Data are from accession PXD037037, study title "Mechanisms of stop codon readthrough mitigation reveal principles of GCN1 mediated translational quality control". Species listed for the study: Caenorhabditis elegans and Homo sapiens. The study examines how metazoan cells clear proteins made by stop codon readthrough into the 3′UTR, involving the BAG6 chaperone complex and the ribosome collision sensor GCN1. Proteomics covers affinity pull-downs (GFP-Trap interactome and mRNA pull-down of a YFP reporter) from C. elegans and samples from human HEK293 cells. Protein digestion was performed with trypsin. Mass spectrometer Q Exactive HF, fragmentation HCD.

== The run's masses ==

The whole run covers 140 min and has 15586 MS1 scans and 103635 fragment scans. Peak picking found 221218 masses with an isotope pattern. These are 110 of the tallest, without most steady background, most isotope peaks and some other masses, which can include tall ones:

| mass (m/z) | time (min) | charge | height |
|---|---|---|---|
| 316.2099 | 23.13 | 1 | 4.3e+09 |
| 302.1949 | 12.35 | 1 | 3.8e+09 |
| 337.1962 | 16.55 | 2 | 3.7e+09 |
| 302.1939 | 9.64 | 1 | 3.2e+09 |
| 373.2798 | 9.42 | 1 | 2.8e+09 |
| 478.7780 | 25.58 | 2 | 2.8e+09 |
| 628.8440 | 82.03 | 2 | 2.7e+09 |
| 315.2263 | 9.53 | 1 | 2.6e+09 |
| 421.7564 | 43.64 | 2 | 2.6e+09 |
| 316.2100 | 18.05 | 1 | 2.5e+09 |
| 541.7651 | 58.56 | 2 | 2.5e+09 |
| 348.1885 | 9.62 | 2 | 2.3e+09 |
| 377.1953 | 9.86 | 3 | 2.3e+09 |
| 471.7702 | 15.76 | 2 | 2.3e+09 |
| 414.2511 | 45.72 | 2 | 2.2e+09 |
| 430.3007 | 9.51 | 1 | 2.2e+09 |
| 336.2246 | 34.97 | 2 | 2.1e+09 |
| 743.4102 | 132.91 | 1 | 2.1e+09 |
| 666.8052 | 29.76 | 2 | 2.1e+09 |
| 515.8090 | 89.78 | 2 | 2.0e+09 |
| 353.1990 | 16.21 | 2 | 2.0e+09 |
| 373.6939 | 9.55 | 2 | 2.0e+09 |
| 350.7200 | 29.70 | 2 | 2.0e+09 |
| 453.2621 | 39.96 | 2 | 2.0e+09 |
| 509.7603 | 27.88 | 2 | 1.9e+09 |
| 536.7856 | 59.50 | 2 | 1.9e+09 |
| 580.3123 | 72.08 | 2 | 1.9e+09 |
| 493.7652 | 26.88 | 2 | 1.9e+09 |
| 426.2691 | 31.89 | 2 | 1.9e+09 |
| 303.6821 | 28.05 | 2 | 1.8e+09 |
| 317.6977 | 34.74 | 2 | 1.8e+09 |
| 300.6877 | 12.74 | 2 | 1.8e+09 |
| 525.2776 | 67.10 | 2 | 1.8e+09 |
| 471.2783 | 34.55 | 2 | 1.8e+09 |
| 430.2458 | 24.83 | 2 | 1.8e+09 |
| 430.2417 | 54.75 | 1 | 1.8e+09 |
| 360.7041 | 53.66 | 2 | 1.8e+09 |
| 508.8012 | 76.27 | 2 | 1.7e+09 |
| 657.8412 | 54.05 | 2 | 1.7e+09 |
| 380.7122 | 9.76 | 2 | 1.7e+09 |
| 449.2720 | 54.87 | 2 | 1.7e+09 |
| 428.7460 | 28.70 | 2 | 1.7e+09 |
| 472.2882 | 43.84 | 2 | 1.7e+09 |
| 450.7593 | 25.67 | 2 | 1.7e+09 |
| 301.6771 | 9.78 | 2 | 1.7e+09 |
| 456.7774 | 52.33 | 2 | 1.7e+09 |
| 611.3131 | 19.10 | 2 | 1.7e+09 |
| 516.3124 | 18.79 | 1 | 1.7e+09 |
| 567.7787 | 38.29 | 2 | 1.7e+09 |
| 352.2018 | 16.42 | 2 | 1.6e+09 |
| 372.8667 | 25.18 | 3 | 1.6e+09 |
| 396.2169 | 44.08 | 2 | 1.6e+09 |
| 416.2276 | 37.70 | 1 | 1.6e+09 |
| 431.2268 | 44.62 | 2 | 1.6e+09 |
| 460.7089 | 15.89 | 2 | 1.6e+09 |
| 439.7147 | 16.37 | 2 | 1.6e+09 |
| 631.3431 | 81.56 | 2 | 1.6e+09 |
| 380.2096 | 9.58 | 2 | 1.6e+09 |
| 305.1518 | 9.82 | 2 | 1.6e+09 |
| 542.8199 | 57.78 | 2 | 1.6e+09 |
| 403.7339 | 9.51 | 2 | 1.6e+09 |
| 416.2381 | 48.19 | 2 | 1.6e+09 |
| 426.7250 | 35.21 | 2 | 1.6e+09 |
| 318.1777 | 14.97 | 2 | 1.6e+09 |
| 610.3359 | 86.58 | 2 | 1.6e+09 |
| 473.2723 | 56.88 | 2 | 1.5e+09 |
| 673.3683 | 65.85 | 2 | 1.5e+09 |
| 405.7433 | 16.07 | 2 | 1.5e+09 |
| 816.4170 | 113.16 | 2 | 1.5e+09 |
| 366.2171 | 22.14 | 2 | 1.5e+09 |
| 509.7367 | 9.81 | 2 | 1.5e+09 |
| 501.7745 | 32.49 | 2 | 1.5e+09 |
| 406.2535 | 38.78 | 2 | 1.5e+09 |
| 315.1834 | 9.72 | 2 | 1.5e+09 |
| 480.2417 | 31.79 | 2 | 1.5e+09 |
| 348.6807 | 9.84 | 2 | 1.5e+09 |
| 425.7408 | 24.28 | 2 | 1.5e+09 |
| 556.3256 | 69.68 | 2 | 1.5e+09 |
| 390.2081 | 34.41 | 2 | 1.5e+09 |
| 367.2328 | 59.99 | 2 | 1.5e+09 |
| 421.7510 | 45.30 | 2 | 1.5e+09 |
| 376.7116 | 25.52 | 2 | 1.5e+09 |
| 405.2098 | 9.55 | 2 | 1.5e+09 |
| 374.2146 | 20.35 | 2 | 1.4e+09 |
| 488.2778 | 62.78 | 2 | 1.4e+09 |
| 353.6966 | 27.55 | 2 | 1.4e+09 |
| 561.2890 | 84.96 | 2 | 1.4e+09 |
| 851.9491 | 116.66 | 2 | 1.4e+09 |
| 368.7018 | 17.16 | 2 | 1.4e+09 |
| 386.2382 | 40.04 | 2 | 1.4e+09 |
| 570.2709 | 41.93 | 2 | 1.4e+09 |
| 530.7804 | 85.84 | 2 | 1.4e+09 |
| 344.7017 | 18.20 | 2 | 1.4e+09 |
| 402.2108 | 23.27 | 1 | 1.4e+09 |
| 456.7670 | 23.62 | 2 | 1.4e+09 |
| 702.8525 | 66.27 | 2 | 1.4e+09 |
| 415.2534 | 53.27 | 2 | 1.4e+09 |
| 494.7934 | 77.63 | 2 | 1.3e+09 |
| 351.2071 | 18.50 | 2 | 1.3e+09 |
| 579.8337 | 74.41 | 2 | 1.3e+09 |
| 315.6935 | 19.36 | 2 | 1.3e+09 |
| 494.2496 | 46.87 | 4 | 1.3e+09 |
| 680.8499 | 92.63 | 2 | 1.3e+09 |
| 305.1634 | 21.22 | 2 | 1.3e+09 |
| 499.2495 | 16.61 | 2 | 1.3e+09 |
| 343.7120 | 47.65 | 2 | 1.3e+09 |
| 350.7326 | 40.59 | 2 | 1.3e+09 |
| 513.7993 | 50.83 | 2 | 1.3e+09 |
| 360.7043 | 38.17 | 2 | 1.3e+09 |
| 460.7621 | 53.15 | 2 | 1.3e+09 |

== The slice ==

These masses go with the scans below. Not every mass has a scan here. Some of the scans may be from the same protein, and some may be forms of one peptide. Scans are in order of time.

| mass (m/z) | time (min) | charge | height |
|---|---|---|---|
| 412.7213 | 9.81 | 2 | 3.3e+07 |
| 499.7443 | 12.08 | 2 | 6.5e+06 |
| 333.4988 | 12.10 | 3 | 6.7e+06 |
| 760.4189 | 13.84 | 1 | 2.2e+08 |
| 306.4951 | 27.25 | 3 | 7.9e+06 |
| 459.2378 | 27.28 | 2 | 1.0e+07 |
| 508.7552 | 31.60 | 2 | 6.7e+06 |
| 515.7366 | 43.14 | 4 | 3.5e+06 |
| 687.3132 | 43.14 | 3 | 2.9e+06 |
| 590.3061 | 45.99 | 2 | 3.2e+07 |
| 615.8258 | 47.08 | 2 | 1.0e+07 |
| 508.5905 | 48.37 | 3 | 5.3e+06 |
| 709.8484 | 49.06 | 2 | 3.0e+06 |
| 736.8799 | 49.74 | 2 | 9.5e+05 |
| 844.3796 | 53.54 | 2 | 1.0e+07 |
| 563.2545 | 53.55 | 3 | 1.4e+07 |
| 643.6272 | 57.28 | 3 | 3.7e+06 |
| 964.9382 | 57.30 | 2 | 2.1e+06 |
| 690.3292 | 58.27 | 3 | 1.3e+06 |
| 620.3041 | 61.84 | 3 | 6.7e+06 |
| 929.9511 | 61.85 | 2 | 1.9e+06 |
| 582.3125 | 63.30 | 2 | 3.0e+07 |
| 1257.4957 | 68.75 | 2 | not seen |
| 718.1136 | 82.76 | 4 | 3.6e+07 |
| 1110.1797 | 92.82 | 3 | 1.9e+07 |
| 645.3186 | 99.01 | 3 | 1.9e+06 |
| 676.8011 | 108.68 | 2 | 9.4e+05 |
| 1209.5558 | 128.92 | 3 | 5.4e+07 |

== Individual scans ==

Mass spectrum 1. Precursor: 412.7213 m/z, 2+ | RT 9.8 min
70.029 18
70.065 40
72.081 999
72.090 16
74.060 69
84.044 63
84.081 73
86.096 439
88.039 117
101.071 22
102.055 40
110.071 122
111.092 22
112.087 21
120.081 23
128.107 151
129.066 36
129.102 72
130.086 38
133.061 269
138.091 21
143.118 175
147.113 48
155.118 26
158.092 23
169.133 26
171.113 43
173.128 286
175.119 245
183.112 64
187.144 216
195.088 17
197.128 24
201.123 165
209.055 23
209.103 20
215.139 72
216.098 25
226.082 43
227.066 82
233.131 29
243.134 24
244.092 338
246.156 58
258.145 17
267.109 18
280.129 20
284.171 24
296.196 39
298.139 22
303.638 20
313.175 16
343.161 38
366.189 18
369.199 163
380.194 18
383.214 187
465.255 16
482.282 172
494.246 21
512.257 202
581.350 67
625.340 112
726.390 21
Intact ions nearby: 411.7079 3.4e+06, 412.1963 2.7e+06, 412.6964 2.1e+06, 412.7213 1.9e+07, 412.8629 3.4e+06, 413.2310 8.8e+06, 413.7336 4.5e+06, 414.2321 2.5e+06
Peak assignments: immonium V = 72.081; immonium Q-NH3 = 84.044; immonium L/I = 86.096; a1+ = 88.039; immonium Q = 101.071; immonium H = 110.071; immonium R-NH3 = 112.087; int IG-CO = 143.118; y1-NH3+ = 158.092; int IG = 171.113; y1+ = 175.119; int GH = 195.088; a2+ = 216.098; b2-H2O+ = 226.082; b2-NH3+ = 227.066; y4-NH3++ = 233.131; b2+ = 244.092; b3+ = 343.161; y3+ = 369.199; y4-NH3+ = 465.255; y4+ = 482.282; y5+ = 581.350
Likeliest peptide: DQVIGHR
ID confidence: favoured, 80%
Next best: something unlisted - outside chance, 20%

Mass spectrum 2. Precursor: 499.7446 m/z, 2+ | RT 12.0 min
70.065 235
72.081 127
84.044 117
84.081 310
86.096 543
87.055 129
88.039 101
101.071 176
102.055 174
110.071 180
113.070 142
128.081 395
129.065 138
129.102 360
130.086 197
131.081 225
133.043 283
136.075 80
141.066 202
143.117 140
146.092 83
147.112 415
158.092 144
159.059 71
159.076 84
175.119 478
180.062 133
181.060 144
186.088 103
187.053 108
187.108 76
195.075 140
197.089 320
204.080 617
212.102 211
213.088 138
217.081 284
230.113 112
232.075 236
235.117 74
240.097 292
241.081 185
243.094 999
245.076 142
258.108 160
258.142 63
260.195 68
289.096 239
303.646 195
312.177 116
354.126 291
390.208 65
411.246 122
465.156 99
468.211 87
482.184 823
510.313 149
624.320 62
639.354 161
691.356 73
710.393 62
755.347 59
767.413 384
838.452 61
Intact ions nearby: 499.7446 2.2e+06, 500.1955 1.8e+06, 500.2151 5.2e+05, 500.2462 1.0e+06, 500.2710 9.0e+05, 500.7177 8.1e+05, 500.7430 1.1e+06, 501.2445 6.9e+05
Peak assignments: immonium V = 72.081; immonium E-H2O = 84.044; immonium E = 102.055; immonium H = 110.071; a1+ = 133.043; y1-NH3+ = 158.092; y1+ = 175.119; a2+ = 204.080; b2+ = 232.075; int GAE-H2O = 240.097; int GAE = 258.108; b3+ = 289.096; y2+ = 312.177; y3+ = 411.246; y4+ = 510.313; y5+ = 639.354; y6+ = 710.393; y7+ = 767.413; y8+ = 838.452
Likeliest peptide: C[+57.0215]AGAEVVHR
ID confidence: secure, 99%
Next best: -

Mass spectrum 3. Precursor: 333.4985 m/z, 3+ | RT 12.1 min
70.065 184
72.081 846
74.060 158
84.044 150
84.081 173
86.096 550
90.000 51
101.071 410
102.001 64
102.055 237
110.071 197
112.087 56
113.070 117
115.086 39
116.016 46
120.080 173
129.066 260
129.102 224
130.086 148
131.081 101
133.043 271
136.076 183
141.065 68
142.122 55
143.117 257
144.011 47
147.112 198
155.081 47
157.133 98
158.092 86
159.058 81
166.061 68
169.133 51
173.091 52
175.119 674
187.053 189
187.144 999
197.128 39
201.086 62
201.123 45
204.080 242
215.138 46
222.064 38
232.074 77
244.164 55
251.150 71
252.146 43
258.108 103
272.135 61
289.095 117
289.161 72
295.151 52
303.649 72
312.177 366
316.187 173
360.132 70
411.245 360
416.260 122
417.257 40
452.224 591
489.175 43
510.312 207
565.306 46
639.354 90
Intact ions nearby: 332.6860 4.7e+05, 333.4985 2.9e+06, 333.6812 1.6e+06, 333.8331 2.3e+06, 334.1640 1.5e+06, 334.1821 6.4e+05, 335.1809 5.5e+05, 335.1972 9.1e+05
The same neutral mass as scan 2, in a different charge state and at about the same time. Recurring here: scan 2's b2+, b3+, y1+, y2+, y3+, y4+ and y5+.
Peak assignments: immonium V = 72.081; immonium E-H2O = 84.044; immonium E = 102.055; immonium H = 110.071; immonium R-NH3 = 112.087; a1+ = 133.043; y1-NH3+ = 158.092; y1+ = 175.119; a2+ = 204.080; b2+ = 232.074; int GAE = 258.108; b3+ = 289.095; y2-NH3+ = 295.151; y2+ = 312.177; b4+ = 360.132; y3+ = 411.245; b5+ = 489.175; y4+ = 510.312; y5+ = 639.354
Likeliest peptide: C[+57.0215]AGAEVVHR
ID confidence: secure, 99%
Next best: -

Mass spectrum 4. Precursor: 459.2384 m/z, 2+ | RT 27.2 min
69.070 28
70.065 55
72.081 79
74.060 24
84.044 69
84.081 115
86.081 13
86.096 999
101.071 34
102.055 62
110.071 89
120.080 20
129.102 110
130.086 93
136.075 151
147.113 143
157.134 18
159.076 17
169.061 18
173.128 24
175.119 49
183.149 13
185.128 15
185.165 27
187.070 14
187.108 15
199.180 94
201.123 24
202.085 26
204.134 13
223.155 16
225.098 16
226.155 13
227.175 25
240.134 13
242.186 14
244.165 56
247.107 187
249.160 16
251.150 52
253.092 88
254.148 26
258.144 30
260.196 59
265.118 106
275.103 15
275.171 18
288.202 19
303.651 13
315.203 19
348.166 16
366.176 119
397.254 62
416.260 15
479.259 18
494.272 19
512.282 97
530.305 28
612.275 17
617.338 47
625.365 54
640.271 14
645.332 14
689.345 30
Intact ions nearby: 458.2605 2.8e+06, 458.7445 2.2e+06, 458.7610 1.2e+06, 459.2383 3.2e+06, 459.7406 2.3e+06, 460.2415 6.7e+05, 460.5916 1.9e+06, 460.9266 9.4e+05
Peak assignments: immonium E-H2O = 84.044; immonium K-NH3 = 84.081; immonium L/I = 86.096; a1+ = 102.055; immonium H = 110.071; y1-H2O+ = 129.102; y1-NH3+ = 130.086; immonium Y = 136.075; y1+ = 147.113; int HL-CO = 223.155; int DH-CO = 225.098; y2-H2O+ = 242.186; int HL = 251.150; int DH = 253.092; y2+ = 260.196; a2+ = 265.118; b2-H2O+ = 275.103; int IDH = 366.176; y3+ = 397.254; int IDHL = 479.259; y4-H2O+ = 494.272; y4+ = 512.282; y5+ = 625.365; b5-H2O+ = 640.271
Likeliest peptide: EYIDHLK
ID confidence: secure, 98%
Next best: -

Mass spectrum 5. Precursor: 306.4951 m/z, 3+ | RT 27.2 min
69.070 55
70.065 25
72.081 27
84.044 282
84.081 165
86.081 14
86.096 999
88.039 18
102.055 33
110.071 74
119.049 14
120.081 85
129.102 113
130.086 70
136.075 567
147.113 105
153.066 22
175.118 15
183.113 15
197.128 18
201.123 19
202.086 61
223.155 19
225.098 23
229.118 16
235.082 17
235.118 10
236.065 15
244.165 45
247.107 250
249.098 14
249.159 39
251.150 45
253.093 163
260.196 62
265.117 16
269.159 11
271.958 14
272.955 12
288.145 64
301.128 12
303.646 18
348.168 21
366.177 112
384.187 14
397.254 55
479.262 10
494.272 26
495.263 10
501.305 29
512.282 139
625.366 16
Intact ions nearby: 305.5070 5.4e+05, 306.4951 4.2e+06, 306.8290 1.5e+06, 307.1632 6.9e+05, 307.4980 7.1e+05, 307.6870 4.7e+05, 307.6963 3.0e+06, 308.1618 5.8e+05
Same neutral mass as scan 4, at another charge and at about the same time. Shared peaks include that scan's y1+, y2+, y3+, y4+ and y5+.
Peak assignments: immonium E-H2O = 84.044; immonium K-NH3 = 84.081; immonium L/I = 86.096; immonium D = 88.039; a1+ = 102.055; immonium H = 110.071; y1-H2O+ = 129.102; y1-NH3+ = 130.086; immonium Y = 136.075; y1+ = 147.113; int ID-CO = 201.123; int HL-CO = 223.155; int DH-CO = 225.098; int ID = 229.118; int HL = 251.150; int DH = 253.093; y2+ = 260.196; a2+ = 265.117; int IDH = 366.177; y3+ = 397.254; int IDHL = 479.262; y4-H2O+ = 494.272; y4+ = 512.282; y5+ = 625.366
Likeliest peptide: EYIDHLK
ID confidence: secure, 99%
Next best: -

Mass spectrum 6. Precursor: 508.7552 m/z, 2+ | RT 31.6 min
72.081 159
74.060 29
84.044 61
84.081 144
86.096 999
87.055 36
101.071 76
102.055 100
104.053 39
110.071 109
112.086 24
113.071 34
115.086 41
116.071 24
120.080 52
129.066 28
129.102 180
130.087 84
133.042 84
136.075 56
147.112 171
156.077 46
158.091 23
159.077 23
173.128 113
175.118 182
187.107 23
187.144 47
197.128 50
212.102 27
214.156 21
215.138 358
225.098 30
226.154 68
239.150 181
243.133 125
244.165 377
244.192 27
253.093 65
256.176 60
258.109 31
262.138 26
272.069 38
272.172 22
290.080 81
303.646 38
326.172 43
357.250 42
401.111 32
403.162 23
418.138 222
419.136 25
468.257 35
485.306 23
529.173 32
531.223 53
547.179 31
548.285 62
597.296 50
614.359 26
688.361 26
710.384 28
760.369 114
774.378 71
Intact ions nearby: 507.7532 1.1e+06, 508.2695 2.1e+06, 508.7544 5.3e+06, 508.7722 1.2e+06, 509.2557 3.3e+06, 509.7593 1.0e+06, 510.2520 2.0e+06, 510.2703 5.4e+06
Peak assignments: immonium E-H2O = 84.044; immonium K-NH3 = 84.081; immonium L/I = 86.096; immonium Q = 101.071; immonium E = 102.055; y1-H2O+ = 129.102; y1-NH3+ = 130.087; immonium C(cam) = 133.042; y1+ = 147.112; a2+ = 215.138; y2-H2O+ = 226.154; b2+ = 243.133; y2+ = 244.165; int EQ = 258.109; int EC[+57.0215]-H2O = 272.069; int EC[+57.0215] = 290.080; y3+ = 357.250; b3+ = 403.162; int C[+57.0215]EQ = 418.138; y4+ = 485.306; int C[+57.0215]EQI = 531.223; int EC[+57.0215]EQ = 547.179; y6+ = 774.378
Likeliest peptide: LEC[+57.0215]EQIPK
ID confidence: secure, 99%
Next best: -

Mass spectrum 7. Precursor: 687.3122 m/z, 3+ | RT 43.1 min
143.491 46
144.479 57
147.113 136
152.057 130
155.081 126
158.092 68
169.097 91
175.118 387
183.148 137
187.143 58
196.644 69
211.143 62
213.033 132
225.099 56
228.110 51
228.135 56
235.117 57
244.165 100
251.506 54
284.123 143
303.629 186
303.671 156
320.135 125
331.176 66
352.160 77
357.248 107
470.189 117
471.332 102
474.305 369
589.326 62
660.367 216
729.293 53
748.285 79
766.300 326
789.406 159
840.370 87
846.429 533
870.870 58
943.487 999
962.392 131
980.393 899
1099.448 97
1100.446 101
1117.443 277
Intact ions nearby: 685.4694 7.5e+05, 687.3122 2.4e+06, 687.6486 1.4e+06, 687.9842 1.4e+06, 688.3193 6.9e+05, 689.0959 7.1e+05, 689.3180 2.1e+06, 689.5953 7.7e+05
Peak assignments: int PG = 155.081; y1-NH3+ = 158.092; y1+ = 175.118; int HP = 235.117; int PGE = 284.123; int VDH = 352.160; int PGEAD = 470.189; y4+ = 474.305; y5+ = 589.326; y6+ = 660.367; b6-H2O+ = 748.285; b6+ = 766.300; y7+ = 789.406; y8+ = 846.429; y9+ = 943.487; b8-H2O+ = 962.392; b8+ = 980.393; b9-H2O+ = 1099.448; b9-H2O+ isotope = 1100.446; b9+ = 1117.443
Likeliest peptide: ESRDYDVDHPGEADSVLR
ID confidence: secure, 99%
Next best: -

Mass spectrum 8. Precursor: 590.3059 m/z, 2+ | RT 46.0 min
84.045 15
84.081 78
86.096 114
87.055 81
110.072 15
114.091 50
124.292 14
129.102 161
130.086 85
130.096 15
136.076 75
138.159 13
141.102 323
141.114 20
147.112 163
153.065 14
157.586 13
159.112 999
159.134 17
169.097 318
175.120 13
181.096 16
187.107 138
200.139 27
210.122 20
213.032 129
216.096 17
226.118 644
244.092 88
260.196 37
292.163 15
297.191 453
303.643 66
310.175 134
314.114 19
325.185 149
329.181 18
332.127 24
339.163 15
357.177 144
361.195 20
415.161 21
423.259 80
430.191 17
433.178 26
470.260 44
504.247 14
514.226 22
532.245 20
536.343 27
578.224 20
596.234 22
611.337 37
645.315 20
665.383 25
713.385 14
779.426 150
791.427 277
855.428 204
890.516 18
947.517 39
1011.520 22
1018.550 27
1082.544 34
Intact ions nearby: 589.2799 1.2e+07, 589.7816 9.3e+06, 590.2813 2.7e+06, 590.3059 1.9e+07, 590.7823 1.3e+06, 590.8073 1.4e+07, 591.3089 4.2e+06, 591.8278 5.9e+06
Peak assignments: immonium K-NH3 = 84.081; immonium L/I = 86.096; y1-H2O+ = 129.102; y1-NH3+ = 130.086; immonium Y = 136.076; a2+ = 141.102; y1+ = 147.112; b2+ = 169.097; b3+ = 226.118; y2+ = 260.196; a4+ = 297.191; int PM[+15.9949]S-H2O = 314.114; b4+ = 325.185; int PM[+15.9949]S = 332.127; y3+ = 423.259; int PM[+15.9949]ST = 433.178; int PM[+15.9949]STY = 596.234; y5+ = 611.337; y7-CH4SO+ = 791.427; y7+ = 855.428; y9-CH4SO+ = 947.517; y9+ = 1011.520; y10-CH4SO+ = 1018.550; y10+ = 1082.544
Likeliest peptide: PAGVPM[+15.9949]STYLK
ID confidence: secure, 99%
Next best: -

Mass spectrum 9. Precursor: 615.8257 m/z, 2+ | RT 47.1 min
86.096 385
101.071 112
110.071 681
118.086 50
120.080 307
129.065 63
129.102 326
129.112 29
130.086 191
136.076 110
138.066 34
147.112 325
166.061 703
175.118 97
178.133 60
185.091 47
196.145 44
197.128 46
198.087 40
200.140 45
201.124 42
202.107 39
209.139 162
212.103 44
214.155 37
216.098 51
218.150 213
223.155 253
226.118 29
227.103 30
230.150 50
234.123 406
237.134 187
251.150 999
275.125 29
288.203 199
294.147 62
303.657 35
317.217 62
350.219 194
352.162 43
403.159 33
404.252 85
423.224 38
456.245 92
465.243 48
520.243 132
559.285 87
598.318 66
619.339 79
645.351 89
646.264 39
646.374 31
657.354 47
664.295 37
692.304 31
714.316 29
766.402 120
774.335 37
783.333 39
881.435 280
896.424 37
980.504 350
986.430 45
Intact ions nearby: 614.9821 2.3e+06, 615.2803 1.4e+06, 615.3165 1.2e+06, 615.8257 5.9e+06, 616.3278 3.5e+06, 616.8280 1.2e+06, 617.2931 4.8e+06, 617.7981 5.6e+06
Peak assignments: immonium L/I = 86.096; immonium Q = 101.071; immonium H = 110.071; immonium F = 120.080; y1-H2O+ = 129.102; y1-NH3+ = 130.086; y1+ = 147.112; int SQ-H2O = 198.087; y2-H2O+ = 200.140; y2-NH3+ = 201.124; int HV-CO = 209.139; int SQ = 216.098; y2+ = 218.150; a2+ = 223.155; int HV = 237.134; b2+ = 251.150; y3+ = 317.217; b3+ = 350.219; int HVD = 352.162; y4+ = 404.252; b4+ = 465.243; y10++ = 559.285; y6+ = 619.339; y7+ = 766.402; y8+ = 881.435; b8-H2O+ = 896.424; y9+ = 980.504
Likeliest peptide: IHVDFSQSVAK
ID confidence: secure, 99%
Next best: -

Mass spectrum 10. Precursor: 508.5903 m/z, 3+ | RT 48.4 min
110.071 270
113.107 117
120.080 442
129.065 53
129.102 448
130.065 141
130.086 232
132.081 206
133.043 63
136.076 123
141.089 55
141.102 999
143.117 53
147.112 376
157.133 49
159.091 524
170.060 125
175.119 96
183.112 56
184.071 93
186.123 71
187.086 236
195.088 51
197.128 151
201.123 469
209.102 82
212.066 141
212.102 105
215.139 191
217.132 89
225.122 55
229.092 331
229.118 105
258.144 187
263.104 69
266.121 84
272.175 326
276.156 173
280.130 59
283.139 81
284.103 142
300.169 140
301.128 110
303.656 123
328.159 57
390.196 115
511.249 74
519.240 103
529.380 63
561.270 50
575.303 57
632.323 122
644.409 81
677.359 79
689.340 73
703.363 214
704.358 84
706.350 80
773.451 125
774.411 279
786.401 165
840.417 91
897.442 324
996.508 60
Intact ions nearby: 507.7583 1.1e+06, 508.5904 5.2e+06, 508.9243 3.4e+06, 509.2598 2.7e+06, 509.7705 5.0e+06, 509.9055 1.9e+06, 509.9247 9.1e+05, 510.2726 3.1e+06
Peak assignments: immonium H = 110.071; y1-H2O+ = 129.102; y1-NH3+ = 130.086; y1+ = 147.112; immonium W = 159.091; y3-NH3++ = 187.086; y2-H2O+ = 258.144; a2+ = 272.175; y2+ = 276.156; b2+ = 300.169; int NNV = 328.159; y3+ = 390.196; y4+ = 519.240; y5+ = 632.323; y6+ = 703.363; y7+ = 840.417; y8+ = 897.442; y9+ = 996.508
Likeliest peptide: LWNNVGHALENEK
ID confidence: secure, 98%
Next best: -

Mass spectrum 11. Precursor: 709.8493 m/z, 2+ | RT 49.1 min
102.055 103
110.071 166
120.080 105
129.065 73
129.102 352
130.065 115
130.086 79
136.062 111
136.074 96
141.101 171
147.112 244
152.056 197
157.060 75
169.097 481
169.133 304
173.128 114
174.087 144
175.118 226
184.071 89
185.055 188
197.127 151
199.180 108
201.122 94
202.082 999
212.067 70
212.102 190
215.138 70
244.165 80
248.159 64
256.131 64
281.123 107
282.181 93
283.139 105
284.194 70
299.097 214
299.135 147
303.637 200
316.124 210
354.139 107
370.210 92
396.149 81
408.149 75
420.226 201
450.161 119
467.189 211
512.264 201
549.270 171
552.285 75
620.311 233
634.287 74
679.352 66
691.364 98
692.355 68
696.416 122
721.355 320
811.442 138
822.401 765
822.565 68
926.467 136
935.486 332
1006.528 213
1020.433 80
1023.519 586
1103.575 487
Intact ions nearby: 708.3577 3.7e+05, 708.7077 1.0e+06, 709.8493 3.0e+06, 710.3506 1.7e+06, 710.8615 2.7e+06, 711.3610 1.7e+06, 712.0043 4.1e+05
Peak assignments: immonium E = 102.055; y1-H2O+ = 129.102; y1-NH3+ = 130.086; int PA-CO = 141.101; y1+ = 147.112; int PA = 169.097; a2+ = 174.087; b2-H2O+ = 184.071; b2-NH3+ = 185.055; int IT-H2O = 197.127; b2+ = 202.082; int NP = 212.102; int IT = 215.138; int PAI = 282.181; int NPA = 283.139; b3-NH3+ = 299.097; b3+ = 316.124; b4-NH3+ = 396.149; y3+ = 420.226; b5-NH3+ = 467.189; y4+ = 549.270; y10++ = 552.285; y5+ = 620.311; y6+ = 721.355; y7+ = 822.401; y8+ = 935.486; y9+ = 1006.528; y10+ = 1103.575
Likeliest peptide: SNNPAITTAEC[+57.0215]LK
ID confidence: secure, 99%
Next best: -

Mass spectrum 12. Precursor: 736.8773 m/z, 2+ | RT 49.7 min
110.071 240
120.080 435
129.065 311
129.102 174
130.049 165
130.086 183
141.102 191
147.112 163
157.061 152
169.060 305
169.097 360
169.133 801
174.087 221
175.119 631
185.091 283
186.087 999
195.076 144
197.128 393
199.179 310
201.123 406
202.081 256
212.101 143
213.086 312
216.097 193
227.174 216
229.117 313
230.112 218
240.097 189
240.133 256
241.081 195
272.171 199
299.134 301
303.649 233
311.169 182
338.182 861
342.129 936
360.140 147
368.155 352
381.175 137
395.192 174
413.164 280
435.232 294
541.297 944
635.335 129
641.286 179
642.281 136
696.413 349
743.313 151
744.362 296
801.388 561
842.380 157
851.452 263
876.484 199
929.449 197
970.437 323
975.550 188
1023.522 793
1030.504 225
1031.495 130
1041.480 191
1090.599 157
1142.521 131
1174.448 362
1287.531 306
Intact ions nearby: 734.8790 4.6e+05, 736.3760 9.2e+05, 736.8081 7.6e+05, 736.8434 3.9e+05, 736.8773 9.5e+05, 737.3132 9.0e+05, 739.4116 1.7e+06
Peak assignments: y1+ = 175.119; a2+ = 199.179; b2+ = 227.174; y2+ = 272.171; y3+ = 435.232; y6+ = 744.362; y7+ = 801.388; y8+ = 929.449; y9+ = 1030.504
Likeliest peptide: LLSQTQGPPDYPR as its M+1 isotope
ID confidence: probable, 90%
Next best: -

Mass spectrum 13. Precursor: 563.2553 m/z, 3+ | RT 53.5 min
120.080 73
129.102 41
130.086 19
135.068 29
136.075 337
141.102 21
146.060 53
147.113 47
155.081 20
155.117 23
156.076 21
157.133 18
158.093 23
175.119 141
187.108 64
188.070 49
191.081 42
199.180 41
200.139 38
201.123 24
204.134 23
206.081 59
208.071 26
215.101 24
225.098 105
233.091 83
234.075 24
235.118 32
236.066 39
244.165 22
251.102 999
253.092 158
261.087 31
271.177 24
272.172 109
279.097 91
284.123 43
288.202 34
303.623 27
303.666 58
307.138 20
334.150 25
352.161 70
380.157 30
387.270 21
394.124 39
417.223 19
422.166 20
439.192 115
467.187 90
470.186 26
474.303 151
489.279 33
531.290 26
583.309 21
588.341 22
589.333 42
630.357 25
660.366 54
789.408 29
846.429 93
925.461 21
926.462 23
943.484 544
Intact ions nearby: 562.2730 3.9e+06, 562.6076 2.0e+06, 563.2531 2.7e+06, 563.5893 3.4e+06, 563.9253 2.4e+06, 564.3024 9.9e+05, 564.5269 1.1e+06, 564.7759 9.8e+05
Compared with scan 7, the neutral mass is about 372.17 Da lighter. Shared peaks include scan 7's y1+, y4+, y5+, y6+, y7+, y8+ and y9+. Moved by the same mass: scan 7's b6+ to 394.124 (b3+ here).
Peak assignments: immonium Y = 136.075; int PG = 155.081; y1-NH3+ = 158.093; y1+ = 175.119; int SV = 187.108; int DV = 215.101; int DH-CO = 225.098; int HP = 235.118; a2+ = 251.102; int DH = 253.092; b2-H2O+ = 261.087; y2-NH3+ = 271.177; b2+ = 279.097; int PGE = 284.123; y2+ = 288.202; int VDH = 352.161; y3+ = 387.270; b3+ = 394.124; int DVDH = 467.187; int PGEAD = 470.186; y4+ = 474.303; y5+ = 589.333; y6+ = 660.366; y7+ = 789.408; y8+ = 846.429; y9-NH3+ = 926.462; y9+ = 943.484
Likeliest peptide: DYDVDHPGEADSVLR
ID confidence: secure, 99%
Next best: -

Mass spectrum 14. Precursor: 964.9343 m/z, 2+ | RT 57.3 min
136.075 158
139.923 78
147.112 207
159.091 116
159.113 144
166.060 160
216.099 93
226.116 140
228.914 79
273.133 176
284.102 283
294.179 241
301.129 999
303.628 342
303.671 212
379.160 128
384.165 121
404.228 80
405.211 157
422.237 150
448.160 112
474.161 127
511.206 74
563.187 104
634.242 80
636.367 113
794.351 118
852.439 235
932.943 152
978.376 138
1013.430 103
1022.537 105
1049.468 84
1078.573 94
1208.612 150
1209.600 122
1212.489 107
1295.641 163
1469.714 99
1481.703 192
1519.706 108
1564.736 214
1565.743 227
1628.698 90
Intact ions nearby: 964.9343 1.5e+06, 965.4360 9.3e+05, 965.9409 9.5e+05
Peak assignments: immonium Y = 136.075; y1+ = 147.112; int ASG = 216.099; a2+ = 273.133; y2+ = 294.179; b2+ = 301.129; b3-CH4SO+ = 384.165; y3-H2O+ = 404.228; y3-NH3+ = 405.211; y3+ = 422.237; b3+ = 448.160; b4+ = 563.187; y5+ = 636.367; y7+ = 852.439; b10-CH4SO+ = 1013.430; y9+ = 1022.537; y11+ = 1208.612; y12+ = 1295.641; y14+ = 1481.703; y15-CH4SO+ = 1564.736; y15-CH4SO+ isotope = 1565.743
Likeliest peptide: YHM[+15.9949]DASGEAVSETLQFK
ID confidence: secure, 99%
Next best: -

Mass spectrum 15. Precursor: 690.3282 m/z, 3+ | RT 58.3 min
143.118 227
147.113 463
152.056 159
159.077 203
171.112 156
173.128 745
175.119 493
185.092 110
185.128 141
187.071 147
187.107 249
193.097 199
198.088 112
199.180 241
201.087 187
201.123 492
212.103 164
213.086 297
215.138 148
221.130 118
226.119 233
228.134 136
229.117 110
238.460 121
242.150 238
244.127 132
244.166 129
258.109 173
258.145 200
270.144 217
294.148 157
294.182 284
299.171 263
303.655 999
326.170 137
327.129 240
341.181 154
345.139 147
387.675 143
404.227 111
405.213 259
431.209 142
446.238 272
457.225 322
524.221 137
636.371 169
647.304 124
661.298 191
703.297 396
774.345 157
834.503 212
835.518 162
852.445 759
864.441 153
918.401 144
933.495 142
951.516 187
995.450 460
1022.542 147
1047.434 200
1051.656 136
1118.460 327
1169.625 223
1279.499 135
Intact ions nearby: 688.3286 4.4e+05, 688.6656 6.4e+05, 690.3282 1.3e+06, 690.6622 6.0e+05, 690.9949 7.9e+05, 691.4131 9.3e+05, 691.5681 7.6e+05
Against scan 14, this peptide measures about 140.11 Da heavier. Shared peaks include scan 14's y1+, y2+, y5+, y7+ and y9+. Moved by the same mass: scan 14's b4+ to 703.297 (b5+ here).
Peak assignments: y1+ = 147.113; b3++ = 229.117; int GEA = 258.109; int AVS = 258.145; y2+ = 294.182; int ASGE = 345.139; b6++ = 387.675; y3-H2O+ = 404.227; y3-NH3+ = 405.213; b3+ = 457.225; b9++ = 524.221; y5+ = 636.371; b5+ = 703.297; b6+ = 774.345; y7+ = 852.445; b8+ = 918.401; y8-H2O+ = 933.495; y8+ = 951.516; y9+ = 1022.542; b9+ = 1047.434; b10+ = 1118.460
Likeliest peptide: RYHMDASGEAVSETLQFK
ID confidence: secure, 99%
Next best: -

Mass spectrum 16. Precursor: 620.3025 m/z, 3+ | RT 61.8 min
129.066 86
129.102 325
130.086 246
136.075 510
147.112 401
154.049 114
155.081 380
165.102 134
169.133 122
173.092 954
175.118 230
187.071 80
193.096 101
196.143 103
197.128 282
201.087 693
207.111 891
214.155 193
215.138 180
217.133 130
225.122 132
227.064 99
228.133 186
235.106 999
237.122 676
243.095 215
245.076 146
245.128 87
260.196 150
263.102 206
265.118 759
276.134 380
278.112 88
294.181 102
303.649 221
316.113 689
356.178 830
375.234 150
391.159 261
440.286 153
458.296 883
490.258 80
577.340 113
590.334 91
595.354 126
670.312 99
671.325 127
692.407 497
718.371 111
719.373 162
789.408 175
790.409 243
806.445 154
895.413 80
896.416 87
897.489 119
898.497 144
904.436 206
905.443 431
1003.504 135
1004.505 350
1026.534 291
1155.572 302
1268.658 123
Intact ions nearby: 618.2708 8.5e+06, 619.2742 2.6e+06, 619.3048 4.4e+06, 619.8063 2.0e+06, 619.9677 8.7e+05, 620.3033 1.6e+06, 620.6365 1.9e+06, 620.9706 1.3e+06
Peak assignments: y1-H2O+ = 129.102; y1-NH3+ = 130.086; immonium Y = 136.075; y1+ = 147.112; a2+ = 173.092; b2+ = 201.087; y2+ = 260.196; b3+ = 316.113; int DFQ = 391.159; y4-H2O+ = 440.286; y4+ = 458.296; y5-H2O+ = 577.340; y5+ = 595.354; y6+ = 692.407; y7+ = 806.445; y9+ = 1026.534; y10+ = 1155.572; y11+ = 1268.658
Likeliest peptide: AEDFQIEGYNPHPTIK
ID confidence: secure, 99%
Next best: -

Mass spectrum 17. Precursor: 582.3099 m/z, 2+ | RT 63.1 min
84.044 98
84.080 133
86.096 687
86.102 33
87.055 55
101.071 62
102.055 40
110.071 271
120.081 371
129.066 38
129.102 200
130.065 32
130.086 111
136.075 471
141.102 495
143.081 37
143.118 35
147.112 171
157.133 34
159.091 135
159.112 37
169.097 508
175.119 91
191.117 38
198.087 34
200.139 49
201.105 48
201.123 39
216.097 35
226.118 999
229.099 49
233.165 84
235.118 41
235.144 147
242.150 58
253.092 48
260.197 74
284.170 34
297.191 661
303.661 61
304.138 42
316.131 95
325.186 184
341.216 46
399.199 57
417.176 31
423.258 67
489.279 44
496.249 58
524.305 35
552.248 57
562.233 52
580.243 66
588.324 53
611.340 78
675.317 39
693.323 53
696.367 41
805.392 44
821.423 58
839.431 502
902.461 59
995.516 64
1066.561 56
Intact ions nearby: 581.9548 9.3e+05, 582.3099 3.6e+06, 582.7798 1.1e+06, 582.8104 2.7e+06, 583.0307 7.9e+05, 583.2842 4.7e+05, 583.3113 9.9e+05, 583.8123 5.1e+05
Against scan 8, the neutral mass is about 15.99 Da lighter. The peaks in common include that scan's b2+, b3+, b4+, y1+, y2+, y3+ and y5+. Shifted by that mass: scan 8's y7+ to 839.431, y9+ to 995.516, y10+ to 1066.561.
Peak assignments: immonium K-NH3 = 84.080; immonium L/I = 86.096; int AG-CO = 101.071; int AG = 129.066; y1-H2O+ = 129.102; y1-NH3+ = 130.086; immonium Y = 136.075; a2+ = 141.102; y1+ = 147.112; b2+ = 169.097; int PM-CO = 201.105; b3+ = 226.118; int PM = 229.099; y2+ = 260.197; a4+ = 297.191; int PMS = 316.131; b4+ = 325.186; int PMST = 417.176; y3+ = 423.258; y4+ = 524.305; int PMSTY = 580.243; y5+ = 611.340; int PMSTYL = 693.323; y7-H2O+ = 821.423; y7+ = 839.431; y9+ = 995.516; y10+ = 1066.561
Likeliest peptide: PAGVPMSTYLK
ID confidence: secure, 99%
Next best: -

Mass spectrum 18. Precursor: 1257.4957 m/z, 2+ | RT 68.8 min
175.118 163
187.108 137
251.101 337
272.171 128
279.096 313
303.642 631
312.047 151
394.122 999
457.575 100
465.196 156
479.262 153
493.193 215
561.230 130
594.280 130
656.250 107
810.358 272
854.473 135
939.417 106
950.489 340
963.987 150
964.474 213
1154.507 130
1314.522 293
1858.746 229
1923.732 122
Peak assignments: a2+ = 251.101; b2+ = 279.096; b3+ = 394.122; a4+ = 465.196; y4+ = 479.262; b4+ = 493.193; y5+ = 594.280; b5+ = 656.250; y7+ = 810.358; y8+ = 939.417; y10+ = 1154.507; y11+ = 1314.522; y16+ = 1858.746
Likeliest peptide: DYDVYSDNDIC[+57.0215]SQESEDNFAK
ID confidence: secure, 99%
Next best: -

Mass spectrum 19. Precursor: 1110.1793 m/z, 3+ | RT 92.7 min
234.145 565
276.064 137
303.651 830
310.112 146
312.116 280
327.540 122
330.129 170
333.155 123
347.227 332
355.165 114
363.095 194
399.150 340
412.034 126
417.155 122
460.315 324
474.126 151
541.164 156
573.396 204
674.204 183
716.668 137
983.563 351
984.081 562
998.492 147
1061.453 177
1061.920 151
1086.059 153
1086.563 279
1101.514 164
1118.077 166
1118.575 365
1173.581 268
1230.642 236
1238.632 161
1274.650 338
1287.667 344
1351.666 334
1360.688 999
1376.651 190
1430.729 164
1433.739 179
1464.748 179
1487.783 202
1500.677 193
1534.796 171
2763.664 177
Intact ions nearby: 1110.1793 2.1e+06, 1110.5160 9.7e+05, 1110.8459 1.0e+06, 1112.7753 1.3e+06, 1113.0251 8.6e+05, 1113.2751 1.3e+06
Peak assignments: none
Likeliest peptide: unknown

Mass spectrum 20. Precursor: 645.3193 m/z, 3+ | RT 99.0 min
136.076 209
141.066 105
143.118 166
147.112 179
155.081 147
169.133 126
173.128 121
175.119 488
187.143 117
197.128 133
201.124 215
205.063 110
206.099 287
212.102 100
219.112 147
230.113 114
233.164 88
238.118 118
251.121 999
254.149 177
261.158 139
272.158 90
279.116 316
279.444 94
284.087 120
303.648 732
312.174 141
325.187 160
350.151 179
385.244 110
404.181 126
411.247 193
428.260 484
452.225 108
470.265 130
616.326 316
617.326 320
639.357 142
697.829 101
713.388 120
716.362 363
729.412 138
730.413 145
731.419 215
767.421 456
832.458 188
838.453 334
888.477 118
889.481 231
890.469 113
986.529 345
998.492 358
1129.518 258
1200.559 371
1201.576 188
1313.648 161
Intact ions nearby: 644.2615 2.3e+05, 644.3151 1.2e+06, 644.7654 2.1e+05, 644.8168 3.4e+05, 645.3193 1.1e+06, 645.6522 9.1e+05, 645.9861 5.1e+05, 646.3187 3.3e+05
Against scan 2, the neutral mass is about 935.46 Da heavier. The peaks in common include that scan's y1+, y2+, y3+, y5+, y7+ and y8+.
Peak assignments: y1+ = 175.119; int AAS-H2O = 212.102; int AAS = 230.113; a2+ = 251.121; int ASL-H2O = 254.149; int ASL = 272.158; b2+ = 279.116; y2+ = 312.174; b3+ = 350.151; int ASLL = 385.244; y3+ = 411.247; y5+ = 639.357; y7+ = 767.421; y8+ = 838.453; y9+ = 998.492; y10+ = 1129.518; y11+ = 1200.559; y12+ = 1313.648
Likeliest peptide: MFAASLLAMC[+57.0215]AGAEVVHR
ID confidence: secure, 99%
Next best: -

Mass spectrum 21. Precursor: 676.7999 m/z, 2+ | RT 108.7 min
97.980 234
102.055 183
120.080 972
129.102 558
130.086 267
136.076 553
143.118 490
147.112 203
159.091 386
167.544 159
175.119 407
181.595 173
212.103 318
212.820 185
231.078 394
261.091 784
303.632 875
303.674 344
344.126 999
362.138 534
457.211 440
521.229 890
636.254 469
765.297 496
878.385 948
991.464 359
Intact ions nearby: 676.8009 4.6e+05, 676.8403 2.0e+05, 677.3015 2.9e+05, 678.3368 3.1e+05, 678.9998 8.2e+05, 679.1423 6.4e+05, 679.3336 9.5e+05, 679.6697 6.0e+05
Peak assignments: immonium E = 102.055; immonium W = 159.091; y1+ = 175.119; b2+ = 261.091; b3-H2O+ = 344.126; b3+ = 362.138; b4-H2O+ = 457.211; y3+ = 521.229; y4+ = 636.254; y5+ = 765.297; y6+ = 878.385; y7+ = 991.464
Likeliest peptide: [+42.0106]-AM[+15.9949]TLLEDWC[+57.0215]R
ID confidence: secure, 99%
Next best: -

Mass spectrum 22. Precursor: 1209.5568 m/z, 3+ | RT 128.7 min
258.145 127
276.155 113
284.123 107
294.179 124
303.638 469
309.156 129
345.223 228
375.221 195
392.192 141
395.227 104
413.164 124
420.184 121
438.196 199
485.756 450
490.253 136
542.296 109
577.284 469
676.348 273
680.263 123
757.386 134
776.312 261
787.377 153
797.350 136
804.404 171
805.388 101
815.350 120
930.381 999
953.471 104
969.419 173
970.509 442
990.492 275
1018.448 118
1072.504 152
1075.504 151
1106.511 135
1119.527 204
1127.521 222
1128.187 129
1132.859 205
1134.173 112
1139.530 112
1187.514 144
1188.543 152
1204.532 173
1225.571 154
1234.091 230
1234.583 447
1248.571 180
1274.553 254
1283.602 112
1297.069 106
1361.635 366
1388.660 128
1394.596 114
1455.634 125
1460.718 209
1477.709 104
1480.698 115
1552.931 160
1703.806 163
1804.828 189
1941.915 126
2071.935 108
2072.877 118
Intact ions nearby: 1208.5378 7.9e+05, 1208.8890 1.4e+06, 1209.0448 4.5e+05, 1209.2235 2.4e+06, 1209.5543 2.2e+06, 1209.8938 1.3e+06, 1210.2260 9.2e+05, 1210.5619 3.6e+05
Peak assignments: y2-H2O+ = 258.145; y2+ = 276.155; int PGE = 284.123; int PGPG = 309.156; y3+ = 375.221; int PGEE = 413.164; int PGPGE = 438.196; y4+ = 490.253; y5+ = 577.284; y6+ = 676.348; y7-NH3+ = 787.377; y7+ = 804.404; y8+ = 990.492; b18++ = 1018.448; y9+ = 1119.527; y29+++ = 1132.859; y20-NH3++ = 1225.571; y20++ = 1234.091; y20++ isotope = 1234.583; y10+ = 1248.571; y11+ = 1361.635; y12+ = 1460.718; y14+ = 1703.806; y15+ = 1804.828; y16+ = 1941.915
Likeliest peptide: DIPGPGEETFDPWLEHTNEVLEEWQVSDVEK as its M+2 isotope
ID confidence: secure, 98%
Next best: -

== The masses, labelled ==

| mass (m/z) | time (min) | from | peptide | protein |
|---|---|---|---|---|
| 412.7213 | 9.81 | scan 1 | DQVIGHR (uncertain) | SUGP2, if the peptide is right |
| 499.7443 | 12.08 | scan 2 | C[+57.0215]AGAEVVHR | UQCC6 |
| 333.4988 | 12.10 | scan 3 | C[+57.0215]AGAEVVHR | UQCC6 |
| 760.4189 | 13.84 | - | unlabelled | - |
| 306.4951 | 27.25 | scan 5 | EYIDHLK | SUGP2 |
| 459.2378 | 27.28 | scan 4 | EYIDHLK | SUGP2 |
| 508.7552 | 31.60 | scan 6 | LEC[+57.0215]EQIPK | ZC3H8 |
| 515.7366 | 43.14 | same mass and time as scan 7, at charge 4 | ESRDYDVDHPGEADSVLR | SUGP2 |
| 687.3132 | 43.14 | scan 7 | ESRDYDVDHPGEADSVLR | SUGP2 |
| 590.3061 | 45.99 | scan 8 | PAGVPM[+15.9949]STYLK | UQCC6 |
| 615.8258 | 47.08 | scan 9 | IHVDFSQSVAK | PPIL4 |
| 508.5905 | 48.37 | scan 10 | LWNNVGHALENEK | TMTC3 |
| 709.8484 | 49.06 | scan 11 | SNNPAITTAEC[+57.0215]LK | PNMA1 |
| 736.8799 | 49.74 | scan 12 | LLSQTQGPPDYPR as its M+1 isotope | MRPL49 |
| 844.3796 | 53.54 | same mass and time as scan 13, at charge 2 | DYDVDHPGEADSVLR | SUGP2 |
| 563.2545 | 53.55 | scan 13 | DYDVDHPGEADSVLR | SUGP2 |
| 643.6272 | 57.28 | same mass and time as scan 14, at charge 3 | YHM[+15.9949]DASGEAVSETLQFK | SUGP2 |
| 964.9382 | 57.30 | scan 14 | YHM[+15.9949]DASGEAVSETLQFK | SUGP2 |
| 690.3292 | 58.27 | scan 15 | RYHMDASGEAVSETLQFK | SUGP2 |
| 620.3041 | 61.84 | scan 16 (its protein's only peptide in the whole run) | AEDFQIEGYNPHPTIK | TYMS (rests on one peptide) |
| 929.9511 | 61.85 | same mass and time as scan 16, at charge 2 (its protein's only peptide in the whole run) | AEDFQIEGYNPHPTIK | TYMS (rests on one peptide) |
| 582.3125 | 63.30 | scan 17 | PAGVPMSTYLK | UQCC6 |
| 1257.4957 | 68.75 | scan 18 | DYDVYSDNDIC[+57.0215]SQESEDNFAK | ZC3H8 |
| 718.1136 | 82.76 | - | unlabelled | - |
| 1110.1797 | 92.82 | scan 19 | unlabelled | - |
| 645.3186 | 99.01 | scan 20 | MFAASLLAMC[+57.0215]AGAEVVHR | UQCC6 |
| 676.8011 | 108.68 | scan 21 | [+42.0106]-AM[+15.9949]TLLEDWC[+57.0215]R | PNMA1 |
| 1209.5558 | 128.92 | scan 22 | DIPGPGEETFDPWLEHTNEVLEEWQVSDVEK as its M+2 isotope | PNMA1 |

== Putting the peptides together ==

- Scans 2, 3, 8, 17 and 20: 3 peptides of Ubiquinol-cytochrome c reductase complex assembly factor 6 (UQCC6, Q69YU5, Homo sapiens). These scans cover residues 2-30 of its 71 residues.
- Scans 4, 5, 7, 13, 14 and 15: 5 peptides of SURP and G-patch domain-containing protein 2 (SUGP2, Q8IX01, Homo sapiens). These scans cover residues 21-38, 187-204 and 526-532 of its 1082 residues. Scan 1 may belong here too.
- Scans 6 and 18: 2 peptides of Zinc finger CCCH domain-containing protein 8 (ZC3H8, Q8N5P1, Homo sapiens). These scans cover residues 44-51 and 72-92 of its 291 residues.
- Scans 11, 21 and 22: 3 peptides of Paraneoplastic antigen Ma1 (PNMA1, Q8ND90, Homo sapiens). These scans cover residues 2-11, 168-198 and 219-231 of its 353 residues.